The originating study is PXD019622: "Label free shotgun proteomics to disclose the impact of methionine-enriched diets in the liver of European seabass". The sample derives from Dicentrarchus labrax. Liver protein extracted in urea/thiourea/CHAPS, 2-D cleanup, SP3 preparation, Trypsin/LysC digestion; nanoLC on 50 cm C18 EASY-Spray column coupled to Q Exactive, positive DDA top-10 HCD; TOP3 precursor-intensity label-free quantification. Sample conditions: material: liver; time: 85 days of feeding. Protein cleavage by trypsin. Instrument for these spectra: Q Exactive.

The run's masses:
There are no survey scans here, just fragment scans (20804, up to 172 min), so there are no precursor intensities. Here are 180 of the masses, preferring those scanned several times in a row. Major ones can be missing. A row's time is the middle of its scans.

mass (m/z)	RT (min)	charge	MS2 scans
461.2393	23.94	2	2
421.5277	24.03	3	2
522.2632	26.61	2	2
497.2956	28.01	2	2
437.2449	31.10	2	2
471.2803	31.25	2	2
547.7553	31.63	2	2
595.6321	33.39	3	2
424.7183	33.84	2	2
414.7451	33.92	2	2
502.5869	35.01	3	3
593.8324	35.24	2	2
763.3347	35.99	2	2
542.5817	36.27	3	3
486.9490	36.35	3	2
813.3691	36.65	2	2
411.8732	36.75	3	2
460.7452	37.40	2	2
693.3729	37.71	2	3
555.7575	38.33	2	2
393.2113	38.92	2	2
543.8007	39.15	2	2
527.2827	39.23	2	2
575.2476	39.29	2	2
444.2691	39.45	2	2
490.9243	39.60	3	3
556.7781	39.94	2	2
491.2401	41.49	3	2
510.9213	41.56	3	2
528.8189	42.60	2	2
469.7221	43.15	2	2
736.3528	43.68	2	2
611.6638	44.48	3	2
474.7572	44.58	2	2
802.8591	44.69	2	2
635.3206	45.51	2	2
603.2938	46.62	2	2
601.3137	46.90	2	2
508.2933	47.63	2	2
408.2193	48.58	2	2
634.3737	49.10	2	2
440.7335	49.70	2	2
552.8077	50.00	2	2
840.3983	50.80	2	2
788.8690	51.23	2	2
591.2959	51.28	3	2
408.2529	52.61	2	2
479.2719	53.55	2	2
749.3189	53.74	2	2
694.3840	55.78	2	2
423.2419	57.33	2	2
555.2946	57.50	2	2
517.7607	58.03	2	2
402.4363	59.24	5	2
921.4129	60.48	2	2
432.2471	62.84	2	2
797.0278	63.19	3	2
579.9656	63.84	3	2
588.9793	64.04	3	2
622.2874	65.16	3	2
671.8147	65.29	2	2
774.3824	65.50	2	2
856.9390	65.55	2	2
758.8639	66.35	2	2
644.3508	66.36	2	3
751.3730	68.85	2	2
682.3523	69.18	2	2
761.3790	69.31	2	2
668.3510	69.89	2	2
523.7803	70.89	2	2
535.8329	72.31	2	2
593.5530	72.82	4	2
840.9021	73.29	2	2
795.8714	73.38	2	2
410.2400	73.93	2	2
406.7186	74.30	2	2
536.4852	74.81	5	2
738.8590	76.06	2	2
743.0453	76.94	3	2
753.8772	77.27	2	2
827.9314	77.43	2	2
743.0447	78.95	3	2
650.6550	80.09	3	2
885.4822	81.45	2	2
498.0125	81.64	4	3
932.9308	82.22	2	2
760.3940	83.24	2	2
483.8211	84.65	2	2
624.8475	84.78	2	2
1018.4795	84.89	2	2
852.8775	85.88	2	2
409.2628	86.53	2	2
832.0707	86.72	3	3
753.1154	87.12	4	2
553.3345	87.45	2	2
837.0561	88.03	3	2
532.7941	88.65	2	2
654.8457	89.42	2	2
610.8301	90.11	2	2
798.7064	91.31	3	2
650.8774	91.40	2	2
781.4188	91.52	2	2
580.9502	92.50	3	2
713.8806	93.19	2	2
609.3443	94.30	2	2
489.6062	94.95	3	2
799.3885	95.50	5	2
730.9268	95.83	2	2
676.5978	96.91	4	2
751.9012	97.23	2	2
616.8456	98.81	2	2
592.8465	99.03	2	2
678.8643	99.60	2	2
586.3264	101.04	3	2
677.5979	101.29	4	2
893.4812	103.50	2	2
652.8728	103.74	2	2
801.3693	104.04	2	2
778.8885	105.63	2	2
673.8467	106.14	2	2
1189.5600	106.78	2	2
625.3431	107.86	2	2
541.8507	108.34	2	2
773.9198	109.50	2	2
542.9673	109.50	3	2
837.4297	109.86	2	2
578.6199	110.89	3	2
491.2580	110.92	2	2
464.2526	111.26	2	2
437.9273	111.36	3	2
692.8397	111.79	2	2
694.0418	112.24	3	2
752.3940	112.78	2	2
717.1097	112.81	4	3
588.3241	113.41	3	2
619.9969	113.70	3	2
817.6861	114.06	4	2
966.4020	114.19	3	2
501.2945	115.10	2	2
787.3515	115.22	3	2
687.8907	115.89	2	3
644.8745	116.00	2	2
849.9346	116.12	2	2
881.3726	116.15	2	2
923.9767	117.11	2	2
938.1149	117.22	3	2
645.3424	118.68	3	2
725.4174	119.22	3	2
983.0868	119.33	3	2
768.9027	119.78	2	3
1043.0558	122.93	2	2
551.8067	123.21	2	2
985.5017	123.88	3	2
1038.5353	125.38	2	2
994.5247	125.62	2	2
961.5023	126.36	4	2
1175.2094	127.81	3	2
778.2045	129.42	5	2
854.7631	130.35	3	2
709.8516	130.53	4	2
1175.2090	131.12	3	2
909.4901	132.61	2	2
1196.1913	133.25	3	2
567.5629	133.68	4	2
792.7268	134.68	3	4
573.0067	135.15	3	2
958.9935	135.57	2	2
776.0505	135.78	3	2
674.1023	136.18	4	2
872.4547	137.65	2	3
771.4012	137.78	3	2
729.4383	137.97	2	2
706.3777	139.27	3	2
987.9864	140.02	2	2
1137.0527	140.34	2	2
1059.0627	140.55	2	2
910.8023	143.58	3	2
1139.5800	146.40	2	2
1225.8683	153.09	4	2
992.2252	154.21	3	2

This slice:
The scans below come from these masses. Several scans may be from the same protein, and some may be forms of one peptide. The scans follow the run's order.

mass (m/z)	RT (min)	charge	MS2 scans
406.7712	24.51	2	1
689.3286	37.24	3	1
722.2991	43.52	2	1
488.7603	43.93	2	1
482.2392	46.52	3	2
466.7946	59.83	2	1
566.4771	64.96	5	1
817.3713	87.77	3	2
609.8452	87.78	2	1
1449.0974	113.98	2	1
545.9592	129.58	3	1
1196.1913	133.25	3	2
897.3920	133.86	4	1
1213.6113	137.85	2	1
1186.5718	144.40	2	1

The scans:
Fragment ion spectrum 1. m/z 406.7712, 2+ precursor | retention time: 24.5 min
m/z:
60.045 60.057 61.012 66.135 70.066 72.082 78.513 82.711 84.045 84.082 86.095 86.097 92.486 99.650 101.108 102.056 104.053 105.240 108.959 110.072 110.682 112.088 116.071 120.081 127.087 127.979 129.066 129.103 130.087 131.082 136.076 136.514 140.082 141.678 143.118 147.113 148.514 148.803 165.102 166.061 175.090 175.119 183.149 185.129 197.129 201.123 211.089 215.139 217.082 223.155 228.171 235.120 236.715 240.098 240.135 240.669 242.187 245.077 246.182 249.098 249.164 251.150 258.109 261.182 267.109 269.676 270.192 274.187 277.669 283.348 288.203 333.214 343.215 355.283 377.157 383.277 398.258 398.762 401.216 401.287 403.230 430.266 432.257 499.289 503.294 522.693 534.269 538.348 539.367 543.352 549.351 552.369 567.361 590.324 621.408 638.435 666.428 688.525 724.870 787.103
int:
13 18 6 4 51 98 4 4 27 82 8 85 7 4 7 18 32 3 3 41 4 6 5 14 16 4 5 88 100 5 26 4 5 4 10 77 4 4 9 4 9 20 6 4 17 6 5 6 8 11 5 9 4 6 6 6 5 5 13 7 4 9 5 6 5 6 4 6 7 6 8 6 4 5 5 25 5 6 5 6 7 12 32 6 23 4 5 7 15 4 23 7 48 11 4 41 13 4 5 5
Ranking:
1. IRLPSVK (probable, 95%)
Protein: Complement component c3b, tandem duplicate 1 (LOC127354096, A0A8C4GSL5)
Identified fragments: 60.045 [imm(S)]; 70.066 [imm(P)]; 72.082 [imm(V)]; 84.082 [imm(K-NH3)]; 86.097 [imm(L/I)]; 101.108 [imm(K)]; 112.088 [imm(R-NH3)]; 129.103 [y1-H2O]; 130.087 [y1-NH3]; 147.113 [y1]; 228.171 [y2-H2O]; 240.669 [b4^2+]; 246.182 [y2]; 270.192 [b2]; 333.214 [y3]; 355.283 [a3]; 383.277 [b3]; 398.258 [precursor-NH3^2+]; 430.266 [y4]; 539.367 [a5]; 543.352 [y5]; 549.351 [b5-H2O]; 567.361 [b5]; 638.435 [a6]; 666.428 [b6]
Likely co-fragmented peptide: LKEQMSAGSLR (3+), giving 175.119 [y1]; 242.187 [b2]; 288.203 [y2]; 432.257 [y4]; 499.289 [b4]; 503.294 [y5]; 590.324 [y6]

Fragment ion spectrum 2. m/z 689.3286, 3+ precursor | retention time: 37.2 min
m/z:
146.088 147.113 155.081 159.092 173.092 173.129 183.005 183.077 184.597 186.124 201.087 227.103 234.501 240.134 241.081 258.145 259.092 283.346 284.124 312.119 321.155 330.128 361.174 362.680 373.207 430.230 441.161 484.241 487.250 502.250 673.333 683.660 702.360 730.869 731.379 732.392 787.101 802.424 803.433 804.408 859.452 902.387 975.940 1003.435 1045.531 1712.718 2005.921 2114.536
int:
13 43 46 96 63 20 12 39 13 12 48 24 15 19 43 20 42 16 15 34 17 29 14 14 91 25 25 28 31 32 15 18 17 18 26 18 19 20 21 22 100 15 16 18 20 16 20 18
Ranking:
1. EAEEFGKETWGATKEPEK (confident, 99%)
Protein: Calreticulin (CALR, M9QRZ6)
Identified fragments: 147.113 [y1]; 159.092 [imm(W)]; 173.092 [a2]; 183.077 [b2-H2O]; 186.124 [int. GK]; 201.087 [b2]; 227.103 [int. EP]; 241.081 [int. EE-H2O]; 258.145 [y2-H2O]; 259.092 [int. EE]; 312.119 [b3-H2O]; 330.128 [b3]; 373.207 [y3]; 430.230 [y8^2+]; 441.161 [b4-H2O]; 484.241 [y4-H2O]; 502.250 [y4]; 683.660 [precursor-NH3^3+]; 702.360 [y12^2+]; 730.869 [y13^2+]; 802.424 [y7]; 803.433 [y7 isotope]; 804.408 [y14^2+]; 859.452 [y8]; 902.387 [b8-H2O]; 1003.435 [b9-H2O]; 1045.531 [y9]

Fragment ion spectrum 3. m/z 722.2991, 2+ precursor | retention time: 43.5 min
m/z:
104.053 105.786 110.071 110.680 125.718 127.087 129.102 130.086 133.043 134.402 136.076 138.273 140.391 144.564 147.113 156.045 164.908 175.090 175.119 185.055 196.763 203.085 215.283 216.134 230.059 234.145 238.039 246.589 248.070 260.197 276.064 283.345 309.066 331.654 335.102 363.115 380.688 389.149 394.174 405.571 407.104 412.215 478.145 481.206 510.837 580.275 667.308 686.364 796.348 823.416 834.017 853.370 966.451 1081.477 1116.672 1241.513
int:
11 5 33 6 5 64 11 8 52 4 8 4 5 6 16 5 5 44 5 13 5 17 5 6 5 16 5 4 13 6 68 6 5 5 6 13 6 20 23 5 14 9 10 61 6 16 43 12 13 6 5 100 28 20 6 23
Ranking:
1. AMC[Carbamidomethyl]DLGESVSC[Carbamidomethyl]SK (confident, 99%)
Protein: vitamin-K-epoxide reductase (warfarin-sensitive) (VKORC1L1, E6ZH31)
Identified fragments: 104.053 [imm(M)]; 129.102 [y1-H2O]; 130.086 [y1-NH3]; 133.043 [imm(C(cam))]; 147.113 [y1]; 175.090 [a2]; 203.085 [b2]; 216.134 [y2-H2O]; 230.059 [int. SC[Carbamidomethyl]-H2O]; 234.145 [y2]; 248.070 [int. SC[Carbamidomethyl]]; 276.064 [int. C[Carbamidomethyl]D]; 335.102 [int. SC[Carbamidomethyl]S]; 363.115 [b3]; 389.149 [int. C[Carbamidomethyl]DL]; 394.174 [y3]; 407.104 [int. MC[Carbamidomethyl]D]; 478.145 [b4]; 481.206 [y4]; 580.275 [y5]; 667.308 [y6]; 796.348 [y7]; 853.370 [y8]; 966.451 [y9]; 1081.477 [y10]; 1241.513 [y11]

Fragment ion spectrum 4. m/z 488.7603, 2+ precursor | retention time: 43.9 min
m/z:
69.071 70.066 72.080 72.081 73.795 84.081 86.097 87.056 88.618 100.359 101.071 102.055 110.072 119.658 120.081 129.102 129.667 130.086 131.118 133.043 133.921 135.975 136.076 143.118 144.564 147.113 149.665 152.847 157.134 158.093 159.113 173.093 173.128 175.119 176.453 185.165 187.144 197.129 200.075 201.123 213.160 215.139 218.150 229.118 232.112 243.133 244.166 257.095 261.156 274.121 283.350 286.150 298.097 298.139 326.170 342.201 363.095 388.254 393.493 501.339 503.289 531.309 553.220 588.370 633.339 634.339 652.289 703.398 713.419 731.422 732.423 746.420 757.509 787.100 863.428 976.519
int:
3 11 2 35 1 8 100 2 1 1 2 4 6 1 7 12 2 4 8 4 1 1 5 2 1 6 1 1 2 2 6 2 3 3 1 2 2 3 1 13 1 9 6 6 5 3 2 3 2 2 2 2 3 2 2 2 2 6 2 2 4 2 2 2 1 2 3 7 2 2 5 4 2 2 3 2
Ranking:
1. IC[Carbamidomethyl]DSIGLAK (confident, 99%)
Protein: DCC-interacting protein 13-alpha (appl1, A0A8C4DDM4)
Identified fragments: 84.081 [imm(K-NH3)]; 86.097 [imm(L/I)]; 129.102 [y1-H2O]; 130.086 [y1-NH3]; 133.043 [imm(C(cam))]; 147.113 [y1]; 201.123 [y2-NH3]; 218.150 [y2]; 274.121 [b2]; 363.095 [int. C[Carbamidomethyl]DS]; 388.254 [y4]; 501.339 [y5]; 588.370 [y6]; 703.398 [y7]; 863.428 [y8]

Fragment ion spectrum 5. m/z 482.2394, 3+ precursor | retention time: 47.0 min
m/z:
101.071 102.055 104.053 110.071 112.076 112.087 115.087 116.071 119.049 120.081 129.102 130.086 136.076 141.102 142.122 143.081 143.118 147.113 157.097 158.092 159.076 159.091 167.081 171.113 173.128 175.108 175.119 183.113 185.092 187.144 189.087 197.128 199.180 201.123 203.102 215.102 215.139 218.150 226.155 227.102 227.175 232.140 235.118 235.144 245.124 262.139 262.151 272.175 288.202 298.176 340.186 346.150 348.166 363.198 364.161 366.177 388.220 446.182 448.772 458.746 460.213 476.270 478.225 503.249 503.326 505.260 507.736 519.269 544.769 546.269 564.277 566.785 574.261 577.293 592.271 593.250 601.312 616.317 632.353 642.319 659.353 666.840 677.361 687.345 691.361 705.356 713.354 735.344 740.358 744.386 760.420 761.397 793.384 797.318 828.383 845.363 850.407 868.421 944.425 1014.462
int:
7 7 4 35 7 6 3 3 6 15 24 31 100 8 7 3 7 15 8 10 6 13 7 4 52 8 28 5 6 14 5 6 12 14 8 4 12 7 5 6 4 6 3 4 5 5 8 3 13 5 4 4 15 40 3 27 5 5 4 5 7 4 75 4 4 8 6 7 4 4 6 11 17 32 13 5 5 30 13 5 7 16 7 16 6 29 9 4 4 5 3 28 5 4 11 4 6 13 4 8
Ranking:
1. EVHPELYVDTSR (confident, 99%)
Protein: Endoplasmic reticulum-Golgi intermediate compartment protein (ergic3, A0A8P4GQ76)
Identified fragments: 102.055 [a1]; 110.071 [imm(H)]; 112.087 [imm(R-NH3)]; 136.076 [imm(Y)]; 158.092 [y1-NH3]; 175.119 [y1]; 189.087 [int. TS]; 201.123 [a2]; 215.102 [int. VD]; 227.102 [int. PE]; 235.118 [int. HP]; 245.124 [y2-NH3]; 262.151 [y2]; 340.186 [int. PEL]; 346.150 [int. HPE-H2O]; 348.166 [b3-H2O]; 363.198 [y3]; 364.161 [int. HPE]; 366.177 [b3]; 460.213 [y4-H2O]; 478.225 [y4]; 503.249 [int. PELY]; 564.277 [a5]; 574.261 [b5-H2O]; 577.293 [y5]; 592.271 [b5]; 677.361 [a6]; 687.345 [b6-H2O]; 705.356 [b6]; 740.358 [y6]; 850.407 [b7-H2O]; 868.421 [b7]
Likely co-fragmented peptide: TTIIWDAHTGEAK (3+), giving 147.113 [y1]; 203.102 [b2]; 218.150 [y2]; 505.260 [y5]; 642.319 [y6]; 713.354 [y7]; 828.383 [y8]; 1014.462 [y9]

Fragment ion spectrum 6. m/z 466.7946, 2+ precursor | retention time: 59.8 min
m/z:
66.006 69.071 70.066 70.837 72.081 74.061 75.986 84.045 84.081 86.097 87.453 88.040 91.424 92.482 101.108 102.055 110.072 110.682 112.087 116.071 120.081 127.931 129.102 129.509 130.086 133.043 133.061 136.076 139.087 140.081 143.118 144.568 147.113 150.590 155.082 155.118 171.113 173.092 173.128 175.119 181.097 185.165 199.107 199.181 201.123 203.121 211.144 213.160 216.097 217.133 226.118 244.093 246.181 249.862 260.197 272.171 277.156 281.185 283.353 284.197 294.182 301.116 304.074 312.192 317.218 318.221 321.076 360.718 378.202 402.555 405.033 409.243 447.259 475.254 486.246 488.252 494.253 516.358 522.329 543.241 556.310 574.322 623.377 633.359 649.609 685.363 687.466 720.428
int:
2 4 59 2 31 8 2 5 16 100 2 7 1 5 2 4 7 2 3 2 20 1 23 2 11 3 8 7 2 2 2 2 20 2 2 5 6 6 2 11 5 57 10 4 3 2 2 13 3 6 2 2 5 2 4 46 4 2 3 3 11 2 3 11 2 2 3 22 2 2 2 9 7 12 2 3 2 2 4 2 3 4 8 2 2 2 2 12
Ranking:
1. IVPTIYVK (confident, 99%)
Protein: Endoplasmic reticulum-Golgi intermediate compartment protein (ergic3, A0A8P4GQ76)
Identified fragments: 70.066 [imm(P)]; 72.081 [imm(V)]; 74.061 [imm(T)]; 84.081 [imm(K-NH3)]; 86.097 [imm(L/I)]; 101.108 [imm(K)]; 129.102 [y1-H2O]; 130.086 [y1-NH3]; 136.076 [imm(Y)]; 147.113 [y1]; 171.113 [int. PT-CO]; 181.097 [int. PT-H2O]; 185.165 [a2]; 199.107 [int. PT]; 213.160 [b2]; 246.181 [y2]; 277.156 [int. IY]; 312.192 [y5^2+]; 360.718 [y6^2+]; 378.202 [int. TIY]; 409.243 [y3]; 475.254 [int. PTIY]; 522.329 [y4]; 574.322 [int. PTIYV]; 623.377 [y5]; 720.428 [y6]

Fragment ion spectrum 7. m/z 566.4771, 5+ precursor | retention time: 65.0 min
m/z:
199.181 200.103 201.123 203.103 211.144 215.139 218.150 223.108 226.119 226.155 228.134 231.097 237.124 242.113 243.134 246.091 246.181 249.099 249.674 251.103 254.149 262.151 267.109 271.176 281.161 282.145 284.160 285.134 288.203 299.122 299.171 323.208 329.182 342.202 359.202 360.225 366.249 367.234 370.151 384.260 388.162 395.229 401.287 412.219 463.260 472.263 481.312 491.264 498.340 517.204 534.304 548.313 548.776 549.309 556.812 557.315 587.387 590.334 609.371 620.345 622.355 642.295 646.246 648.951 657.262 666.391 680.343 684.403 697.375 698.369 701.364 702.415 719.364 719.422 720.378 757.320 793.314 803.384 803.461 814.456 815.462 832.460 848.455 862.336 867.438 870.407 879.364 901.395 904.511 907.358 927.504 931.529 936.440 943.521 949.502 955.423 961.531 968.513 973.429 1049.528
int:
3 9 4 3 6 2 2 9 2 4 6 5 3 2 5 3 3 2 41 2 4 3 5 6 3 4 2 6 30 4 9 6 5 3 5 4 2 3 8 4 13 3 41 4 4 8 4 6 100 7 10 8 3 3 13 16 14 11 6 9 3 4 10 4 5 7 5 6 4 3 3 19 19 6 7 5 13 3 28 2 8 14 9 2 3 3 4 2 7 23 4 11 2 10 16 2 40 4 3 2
Ranking:
1. SYHEEFNPPKEPMKDDVTGEPLIR (probable, 90%)
Protein: Adenylate kinase 2, mitochondrial (AK2, A0A8C4GWE1)
Identified fragments: 201.123 [int. VT]; 211.144 [int. PL]; 223.108 [a2]; 226.155 [int. PK]; 249.099 [int. HE-H2O]; 249.674 [y4^2+]; 251.103 [b2]; 267.109 [int. HE]; 271.176 [y2-NH3]; 288.203 [y2]; 323.208 [int. PPK]; 370.151 [b3-H2O]; 384.260 [y3-NH3]; 388.162 [b3]; 401.287 [y3]; 481.312 [y4-NH3]; 498.340 [y4]; 517.204 [b4]; 609.371 [y5-H2O]; 646.246 [b5]; 648.951 [b16^3+]; 666.391 [y6-H2O]; 680.343 [int. PPKEPM]; 684.403 [y6]; 793.314 [b6]; 879.364 [a7]; 907.358 [b7]
Likely co-fragmented peptide: GLGTTDSVLIR (2+), giving 228.134 [b3]; 329.182 [b4]; 587.387 [y5]; 702.415 [y6]; 803.461 [y7]; 904.511 [y8]; 961.531 [y9]

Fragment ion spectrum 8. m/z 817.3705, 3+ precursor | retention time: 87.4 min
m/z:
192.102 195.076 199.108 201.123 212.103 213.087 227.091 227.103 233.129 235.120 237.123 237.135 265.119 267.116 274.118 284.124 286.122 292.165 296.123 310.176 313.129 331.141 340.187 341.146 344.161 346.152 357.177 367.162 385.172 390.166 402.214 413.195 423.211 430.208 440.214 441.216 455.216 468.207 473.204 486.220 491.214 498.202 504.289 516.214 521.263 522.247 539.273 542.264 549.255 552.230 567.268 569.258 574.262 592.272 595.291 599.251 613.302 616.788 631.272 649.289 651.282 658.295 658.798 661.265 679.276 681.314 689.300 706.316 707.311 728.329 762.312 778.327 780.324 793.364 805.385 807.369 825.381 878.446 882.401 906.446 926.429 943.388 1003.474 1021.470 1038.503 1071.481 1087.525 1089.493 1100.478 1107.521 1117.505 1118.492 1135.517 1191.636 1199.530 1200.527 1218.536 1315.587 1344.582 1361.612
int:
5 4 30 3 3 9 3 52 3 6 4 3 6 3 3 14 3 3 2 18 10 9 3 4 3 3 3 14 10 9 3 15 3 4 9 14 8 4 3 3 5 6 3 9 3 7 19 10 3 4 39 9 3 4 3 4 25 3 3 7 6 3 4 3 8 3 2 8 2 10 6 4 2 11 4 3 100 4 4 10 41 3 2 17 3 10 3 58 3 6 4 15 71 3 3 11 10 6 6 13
Ranking:
1. GSWVHPEIDNPEYTPDATMYK (confident, 99%)
Protein: Calreticulin (CALR, M9QRZ6)
Identified fragments: 199.108 [int. TP]; 212.103 [int. NP]; 213.087 [int. PD]; 227.103 [int. PE]; 235.120 [int. HP]; 237.123 [int. YT-CO]; 237.135 [int. VH]; 265.119 [int. YT]; 274.118 [int. SW]; 284.124 [int. PDA]; 292.165 [y2-H2O]; 310.176 [y2]; 313.129 [b3-H2O]; 331.141 [b3]; 340.187 [int. PEI]; 341.146 [int. NPE]; 385.172 [int. TPDA]; 390.166 [int. PEY]; 402.214 [a4]; 413.195 [y7^2+]; 423.211 [int. WVH]; 430.208 [b4]; 440.214 [int. IDNP]; 441.216 [y3]; 455.216 [int. PEID]; 491.214 [int. PEYT]; 516.214 [int. PDATM]; 539.273 [a5]; 542.264 [y4]; 549.255 [b5-H2O]; 567.268 [b5]; 569.258 [int. PEIDN]; 595.291 [y5-H2O]; 613.302 [y5]; 616.788 [b11^2+]; 649.289 [y11-H2O^2+]; 658.295 [y11^2+]; 679.276 [int. PDATMY]; 681.314 [b12^2+]; 706.316 [y12-H2O^2+]; 728.329 [y6]; 793.364 [b7]; 807.369 [y7-H2O]; 825.381 [y7]; 878.446 [a8]; 906.446 [b8]; 926.429 [y8]; 1021.470 [b9]; 1071.481 [y9-H2O]; 1089.493 [y9]; 1107.521 [a10]; 1117.505 [b10-H2O]; 1118.492 [b10-NH3]; 1135.517 [b10]; 1200.527 [y10-H2O]; 1218.536 [y10]; 1315.587 [y11]; 1344.582 [b12-NH3]; 1361.612 [b12]

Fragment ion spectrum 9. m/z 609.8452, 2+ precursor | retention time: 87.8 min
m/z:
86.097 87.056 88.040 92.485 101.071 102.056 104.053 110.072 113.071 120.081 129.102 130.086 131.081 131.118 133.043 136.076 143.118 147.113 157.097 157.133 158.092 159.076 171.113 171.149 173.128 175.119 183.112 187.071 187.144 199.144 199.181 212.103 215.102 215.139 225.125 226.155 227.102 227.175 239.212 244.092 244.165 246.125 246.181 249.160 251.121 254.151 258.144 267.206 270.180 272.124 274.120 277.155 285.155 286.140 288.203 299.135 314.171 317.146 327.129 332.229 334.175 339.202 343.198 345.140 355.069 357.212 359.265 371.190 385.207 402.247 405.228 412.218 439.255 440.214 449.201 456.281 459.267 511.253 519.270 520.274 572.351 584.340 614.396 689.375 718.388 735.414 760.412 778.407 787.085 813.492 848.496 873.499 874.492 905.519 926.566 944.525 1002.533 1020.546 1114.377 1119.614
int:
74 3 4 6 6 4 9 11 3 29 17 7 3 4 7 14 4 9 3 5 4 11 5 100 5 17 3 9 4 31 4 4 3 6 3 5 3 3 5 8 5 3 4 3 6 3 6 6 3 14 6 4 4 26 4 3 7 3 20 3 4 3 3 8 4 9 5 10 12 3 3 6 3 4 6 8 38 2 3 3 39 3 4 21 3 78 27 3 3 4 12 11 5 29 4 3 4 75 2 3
Ranking:
1. VVDGLYLGNIR (confident, 99%)
Protein: Dual specificity phosphatase 22a (dusp22a, A0A8P4K764)
Identified fragments: 86.097 [imm(L/I)]; 87.056 [imm(N)]; 88.040 [imm(D)]; 136.076 [imm(Y)]; 143.118 [int. GL-CO]; 158.092 [y1-NH3]; 171.113 [int. GL]; 171.149 [a2]; 175.119 [y1]; 199.144 [b2]; 215.102 [int. VD]; 249.160 [int. LY-CO]; 272.124 [int. VDG]; 277.155 [int. LY]; 285.155 [int. LGN]; 286.140 [int. DGL]; 288.203 [y2]; 314.171 [b3]; 334.175 [int. GLY]; 343.198 [a4]; 371.190 [b4]; 385.207 [int. VDGL]; 402.247 [y3]; 449.201 [int. DGLY]; 459.267 [y4]; 572.351 [y5]; 718.388 [y6-NH3]; 735.414 [y6]; 848.496 [y7]; 905.519 [y8]; 1002.533 [y9-H2O]; 1020.546 [y9]; 1119.614 [y10]

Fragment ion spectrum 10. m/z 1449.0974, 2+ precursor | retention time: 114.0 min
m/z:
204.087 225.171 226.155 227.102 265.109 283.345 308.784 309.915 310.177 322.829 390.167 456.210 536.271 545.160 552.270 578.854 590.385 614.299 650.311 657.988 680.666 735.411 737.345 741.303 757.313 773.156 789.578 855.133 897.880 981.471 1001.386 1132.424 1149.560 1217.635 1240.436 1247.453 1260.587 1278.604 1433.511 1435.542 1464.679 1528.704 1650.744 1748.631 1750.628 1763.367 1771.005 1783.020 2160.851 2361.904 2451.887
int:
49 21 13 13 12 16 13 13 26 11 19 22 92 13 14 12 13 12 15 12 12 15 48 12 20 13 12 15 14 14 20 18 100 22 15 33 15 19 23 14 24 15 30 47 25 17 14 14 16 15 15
Ranking:
1. KPDDWDEDMDGEWEPAMISNPEYK (confident, 99%)
Protein: Calreticulin (CALR, M9QRZ6)
Identified fragments: 226.155 [b2]; 227.102 [int. EP]; 310.177 [y2]; 390.167 [int. PEY]; 456.210 [b4]; 536.271 [y4]; 614.299 [int. PAMISN]; 650.311 [y5]; 737.345 [y6]; 757.313 [b6]; 981.471 [y8]; 1001.386 [b8]; 1132.424 [b9]; 1149.560 [y10]; 1247.453 [b10]; 1260.587 [y11-H2O]; 1278.604 [y11]; 1433.511 [b12]; 1464.679 [y12]; 1650.744 [y14]; 1748.631 [b14]; 2160.851 [b18]

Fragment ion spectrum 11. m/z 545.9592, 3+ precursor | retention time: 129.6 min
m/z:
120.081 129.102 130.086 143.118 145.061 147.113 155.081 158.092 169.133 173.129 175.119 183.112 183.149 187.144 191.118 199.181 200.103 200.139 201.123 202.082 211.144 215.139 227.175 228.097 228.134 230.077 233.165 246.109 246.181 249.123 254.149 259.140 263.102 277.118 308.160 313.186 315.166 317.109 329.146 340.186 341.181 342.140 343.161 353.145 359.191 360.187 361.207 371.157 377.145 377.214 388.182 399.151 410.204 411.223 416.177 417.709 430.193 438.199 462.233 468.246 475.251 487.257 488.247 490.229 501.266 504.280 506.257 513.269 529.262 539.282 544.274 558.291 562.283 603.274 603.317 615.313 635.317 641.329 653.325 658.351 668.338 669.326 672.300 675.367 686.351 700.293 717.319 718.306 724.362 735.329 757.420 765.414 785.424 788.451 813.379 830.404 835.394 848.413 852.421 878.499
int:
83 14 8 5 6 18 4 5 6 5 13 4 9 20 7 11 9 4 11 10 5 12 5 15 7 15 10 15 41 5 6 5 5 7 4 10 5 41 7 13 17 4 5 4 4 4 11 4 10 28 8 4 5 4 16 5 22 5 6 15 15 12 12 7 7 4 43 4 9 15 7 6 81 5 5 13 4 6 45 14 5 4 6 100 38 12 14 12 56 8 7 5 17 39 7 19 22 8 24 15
Ranking:
1. SGTIFDNLLISNDVK (confident, 99%)
Protein: Calreticulin (CALR, M9QRZ6)
Identified fragments: 120.081 [imm(F)]; 129.102 [y1-H2O]; 130.086 [y1-NH3]; 145.061 [b2]; 147.113 [y1]; 173.129 [int. IS-CO]; 183.112 [int. IS-H2O]; 187.144 [int. TI-CO]; 199.181 [int. LL-CO]; 200.139 [int. NL-CO]; 201.123 [int. IS]; 202.082 [int. SN]; 215.139 [int. TI]; 227.175 [int. LL]; 228.097 [b3-H2O]; 228.134 [int. NL]; 230.077 [int. DN]; 246.109 [b3]; 246.181 [y2]; 263.102 [int. FD]; 315.166 [int. ISN]; 317.109 [int. SND]; 329.146 [int. NDV]; 341.181 [b4-H2O]; 343.161 [int. DNL]; 359.191 [b4]; 361.207 [y3]; 377.145 [int. FDN]; 416.177 [int. SNDV]; 430.193 [int. ISND]; 475.251 [y4]; 488.247 [b5-H2O]; 490.229 [int. IFDN]; 506.257 [b5]; 544.274 [y5-H2O]; 562.283 [y5]; 603.274 [b6-H2O]; 675.367 [y6]; 717.319 [b7-H2O]; 718.306 [b7-NH3]; 735.329 [b7]; 788.451 [y7]; 830.404 [b8-H2O]; 848.413 [b8]

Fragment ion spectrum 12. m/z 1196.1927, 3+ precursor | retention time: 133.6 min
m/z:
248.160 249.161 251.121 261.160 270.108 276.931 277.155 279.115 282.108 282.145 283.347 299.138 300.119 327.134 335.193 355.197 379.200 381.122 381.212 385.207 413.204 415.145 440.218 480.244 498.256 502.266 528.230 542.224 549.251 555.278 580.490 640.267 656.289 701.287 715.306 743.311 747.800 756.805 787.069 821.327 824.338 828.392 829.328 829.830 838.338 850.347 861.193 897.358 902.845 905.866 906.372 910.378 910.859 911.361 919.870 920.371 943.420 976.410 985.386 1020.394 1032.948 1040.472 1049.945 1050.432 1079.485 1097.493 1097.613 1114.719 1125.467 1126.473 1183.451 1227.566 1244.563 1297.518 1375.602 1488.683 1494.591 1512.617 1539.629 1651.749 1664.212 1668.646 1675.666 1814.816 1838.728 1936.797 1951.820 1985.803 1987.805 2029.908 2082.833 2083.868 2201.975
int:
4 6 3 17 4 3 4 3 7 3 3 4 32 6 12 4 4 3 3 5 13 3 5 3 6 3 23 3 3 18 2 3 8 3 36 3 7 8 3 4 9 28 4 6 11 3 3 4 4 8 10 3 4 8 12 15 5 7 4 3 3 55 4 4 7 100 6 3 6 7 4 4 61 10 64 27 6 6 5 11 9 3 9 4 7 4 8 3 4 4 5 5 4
Ranking:
1. IFPSDLDQSNMHGDSQYYIMFGPDIC[Carbamidomethyl]GYSTK (confident, 99%)
Protein: Calreticulin (CALR, M9QRZ6)
Identified fragments: 248.160 [y2]; 249.161 [int. YI-CO]; 251.121 [int. MF-CO]; 261.160 [b2]; 270.108 [int. GPD]; 277.155 [int. YI]; 279.115 [int. MF]; 282.108 [int. PSD-H2O]; 299.138 [int. YY-CO]; 300.119 [int. PSD]; 327.134 [int. YY]; 335.193 [y3]; 381.122 [int. C[Carbamidomethyl]GY]; 413.204 [int. PSDL]; 440.218 [int. YYI]; 480.244 [y4-H2O]; 498.256 [y4]; 528.230 [int. PSDLD]; 542.224 [int. SQYY]; 549.251 [y10^2+]; 555.278 [y5]; 656.289 [int. PSDLDQ]; 715.306 [y6]; 828.392 [y7]; 943.420 [y8]; 1040.472 [y9]; 1049.945 [b18^2+]; 1079.485 [y10-H2O]; 1097.493 [y10]; 1244.563 [y11]; 1375.602 [y12]; 1488.683 [y13]; 1651.749 [y14]; 1814.816 [y15]; 2029.908 [y17]

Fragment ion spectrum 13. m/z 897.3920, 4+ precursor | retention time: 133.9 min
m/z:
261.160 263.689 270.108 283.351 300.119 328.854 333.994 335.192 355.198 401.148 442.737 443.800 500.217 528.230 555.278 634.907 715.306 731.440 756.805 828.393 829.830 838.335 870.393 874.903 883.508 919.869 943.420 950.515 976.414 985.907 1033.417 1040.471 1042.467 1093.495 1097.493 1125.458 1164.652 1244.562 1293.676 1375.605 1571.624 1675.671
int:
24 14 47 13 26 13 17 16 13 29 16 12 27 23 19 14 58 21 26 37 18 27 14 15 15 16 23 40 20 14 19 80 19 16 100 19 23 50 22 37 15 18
Same neutral mass as scan 12, in a different charge state and at about the same time. Shared peaks include scan 12's y5, y6, y7, y8, y9, y10, y11 and y12.
Ranking:
1. IFPSDLDQSNMHGDSQYYIMFGPDIC[Carbamidomethyl]GYSTK (probable, 90%)
Protein: Calreticulin (CALR, M9QRZ6)
Identified fragments: 261.160 [b2]; 270.108 [int. GPD]; 300.119 [int. PSD]; 335.192 [y3]; 528.230 [int. PSDLD]; 555.278 [y5]; 715.306 [y6]; 828.393 [y7]; 943.420 [y8]; 1040.471 [y9]; 1097.493 [y10]; 1244.562 [y11]; 1375.605 [y12]

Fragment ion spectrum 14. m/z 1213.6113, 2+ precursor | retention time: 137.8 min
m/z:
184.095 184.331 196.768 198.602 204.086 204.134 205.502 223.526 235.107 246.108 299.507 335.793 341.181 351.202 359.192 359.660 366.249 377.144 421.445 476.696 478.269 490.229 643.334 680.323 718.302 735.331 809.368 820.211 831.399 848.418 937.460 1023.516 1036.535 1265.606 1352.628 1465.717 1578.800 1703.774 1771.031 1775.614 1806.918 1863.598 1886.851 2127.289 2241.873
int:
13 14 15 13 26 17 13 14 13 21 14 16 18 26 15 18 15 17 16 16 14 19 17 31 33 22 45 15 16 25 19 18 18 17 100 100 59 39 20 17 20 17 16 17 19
Against scan 11, this peptide measures about 790.35 Da heavier. The peaks in common include that scan's b3, b4, b7 and b8. Moved by the same mass: scan 11's y1 to 937.460 (y8 here), y2 to 1036.535 (y9 here), y4 to 1265.606 (y11 here), y5 to 1352.628 (y12 here), y6 to 1465.717 (y13 here).
Ranking:
1. SGTIFDNLLISNDVKEAEEFGK (confident, 99%)
Protein: Calreticulin (CALR, M9QRZ6)
Identified fragments: 204.134 [y2]; 246.108 [b3]; 341.181 [b4-H2O]; 351.202 [y3]; 359.192 [b4]; 377.144 [int. FDN]; 490.229 [int. IFDN]; 680.323 [y6]; 718.302 [b7-NH3]; 735.331 [b7]; 809.368 [y7]; 848.418 [b8]; 937.460 [y8]; 1036.535 [y9]; 1265.606 [y11]; 1352.628 [y12]; 1465.717 [y13]; 1578.800 [y14]

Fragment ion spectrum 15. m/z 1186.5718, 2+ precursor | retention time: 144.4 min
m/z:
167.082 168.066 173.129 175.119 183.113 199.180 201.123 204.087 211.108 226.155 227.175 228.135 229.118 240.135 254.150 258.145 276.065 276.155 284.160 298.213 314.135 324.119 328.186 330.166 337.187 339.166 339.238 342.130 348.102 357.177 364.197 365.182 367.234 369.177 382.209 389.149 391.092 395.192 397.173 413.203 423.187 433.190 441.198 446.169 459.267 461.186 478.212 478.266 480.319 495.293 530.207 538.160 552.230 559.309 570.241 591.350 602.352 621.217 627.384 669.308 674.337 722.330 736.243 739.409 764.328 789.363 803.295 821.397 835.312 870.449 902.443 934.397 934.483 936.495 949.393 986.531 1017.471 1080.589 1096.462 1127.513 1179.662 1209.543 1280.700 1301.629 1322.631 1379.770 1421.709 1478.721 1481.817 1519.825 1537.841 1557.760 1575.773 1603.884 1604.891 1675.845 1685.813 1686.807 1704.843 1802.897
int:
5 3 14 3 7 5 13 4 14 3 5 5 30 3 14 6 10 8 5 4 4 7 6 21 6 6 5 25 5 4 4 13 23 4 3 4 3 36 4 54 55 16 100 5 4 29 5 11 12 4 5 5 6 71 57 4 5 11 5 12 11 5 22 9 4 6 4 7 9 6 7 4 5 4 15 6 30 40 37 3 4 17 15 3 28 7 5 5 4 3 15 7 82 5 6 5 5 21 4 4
Ranking:
1. C[Pyro-carbamidomethyl]FGLC[Carbamidomethyl]DVGTVTVPLMHNEVIK (possible, 40%)
Protein: Arylsulfatase A (arsa, A0A8C4NTJ8), if the peptide is right
Identified fragments: 348.102 [b3]; 433.190 [a4]; 461.186 [b4]; 602.352 [y5]; 621.217 [b5]; 736.243 [b6]; 739.409 [y6]; 835.312 [b7]; 870.449 [y7]; 1080.589 [y9]; 1179.662 [y10]; 1280.700 [y11]; 1379.770 [y12]; 1519.825 [y14-H2O]; 1537.841 [y14]

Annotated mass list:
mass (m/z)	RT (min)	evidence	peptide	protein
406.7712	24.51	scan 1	IRLPSVK	Complement component c3b, tandem duplicate 1 (A0A8C4GSL5)
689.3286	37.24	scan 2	EAEEFGKETWGATKEPEK	CALR
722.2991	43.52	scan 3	AMC[Carbamidomethyl]DLGESVSC[Carbamidomethyl]SK	VKORC1L1
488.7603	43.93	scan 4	IC[Carbamidomethyl]DSIGLAK	appl1
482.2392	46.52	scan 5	EVHPELYVDTSR	ergic3
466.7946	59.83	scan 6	IVPTIYVK	ergic3
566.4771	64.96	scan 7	SYHEEFNPPKEPMKDDVTGEPLIR	AK2
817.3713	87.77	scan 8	GSWVHPEIDNPEYTPDATMYK	CALR
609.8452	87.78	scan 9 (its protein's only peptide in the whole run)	VVDGLYLGNIR	dusp22a (rests on one peptide)
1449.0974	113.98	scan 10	KPDDWDEDMDGEWEPAMISNPEYK	CALR
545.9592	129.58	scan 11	SGTIFDNLLISNDVK	CALR
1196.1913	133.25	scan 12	IFPSDLDQSNMHGDSQYYIMFGPDIC[Carbamidomethyl]GYSTK	CALR
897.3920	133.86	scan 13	IFPSDLDQSNMHGDSQYYIMFGPDIC[Carbamidomethyl]GYSTK	CALR
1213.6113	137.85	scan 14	SGTIFDNLLISNDVKEAEEFGK	CALR
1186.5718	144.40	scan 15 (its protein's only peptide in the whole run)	C[Pyro-carbamidomethyl]FGLC[Carbamidomethyl]DVGTVTVPLMHNEVIK (only a guess)	arsa, if the peptide is right (rests on one peptide)

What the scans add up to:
- Scans 2, 8, 10, 11, 12, 13 and 14: 6 peptides of Calreticulin (CALR, M9QRZ6). These scans cover residues 113-143, 250-273, 288-308 and 324-356 of its 426 residues.
- Scans 5 and 6: 2 peptides of Endoplasmic reticulum-Golgi intermediate compartment protein (ergic3, A0A8P4GQ76). These scans cover residues 53-64 and 298-305 of its 399 residues.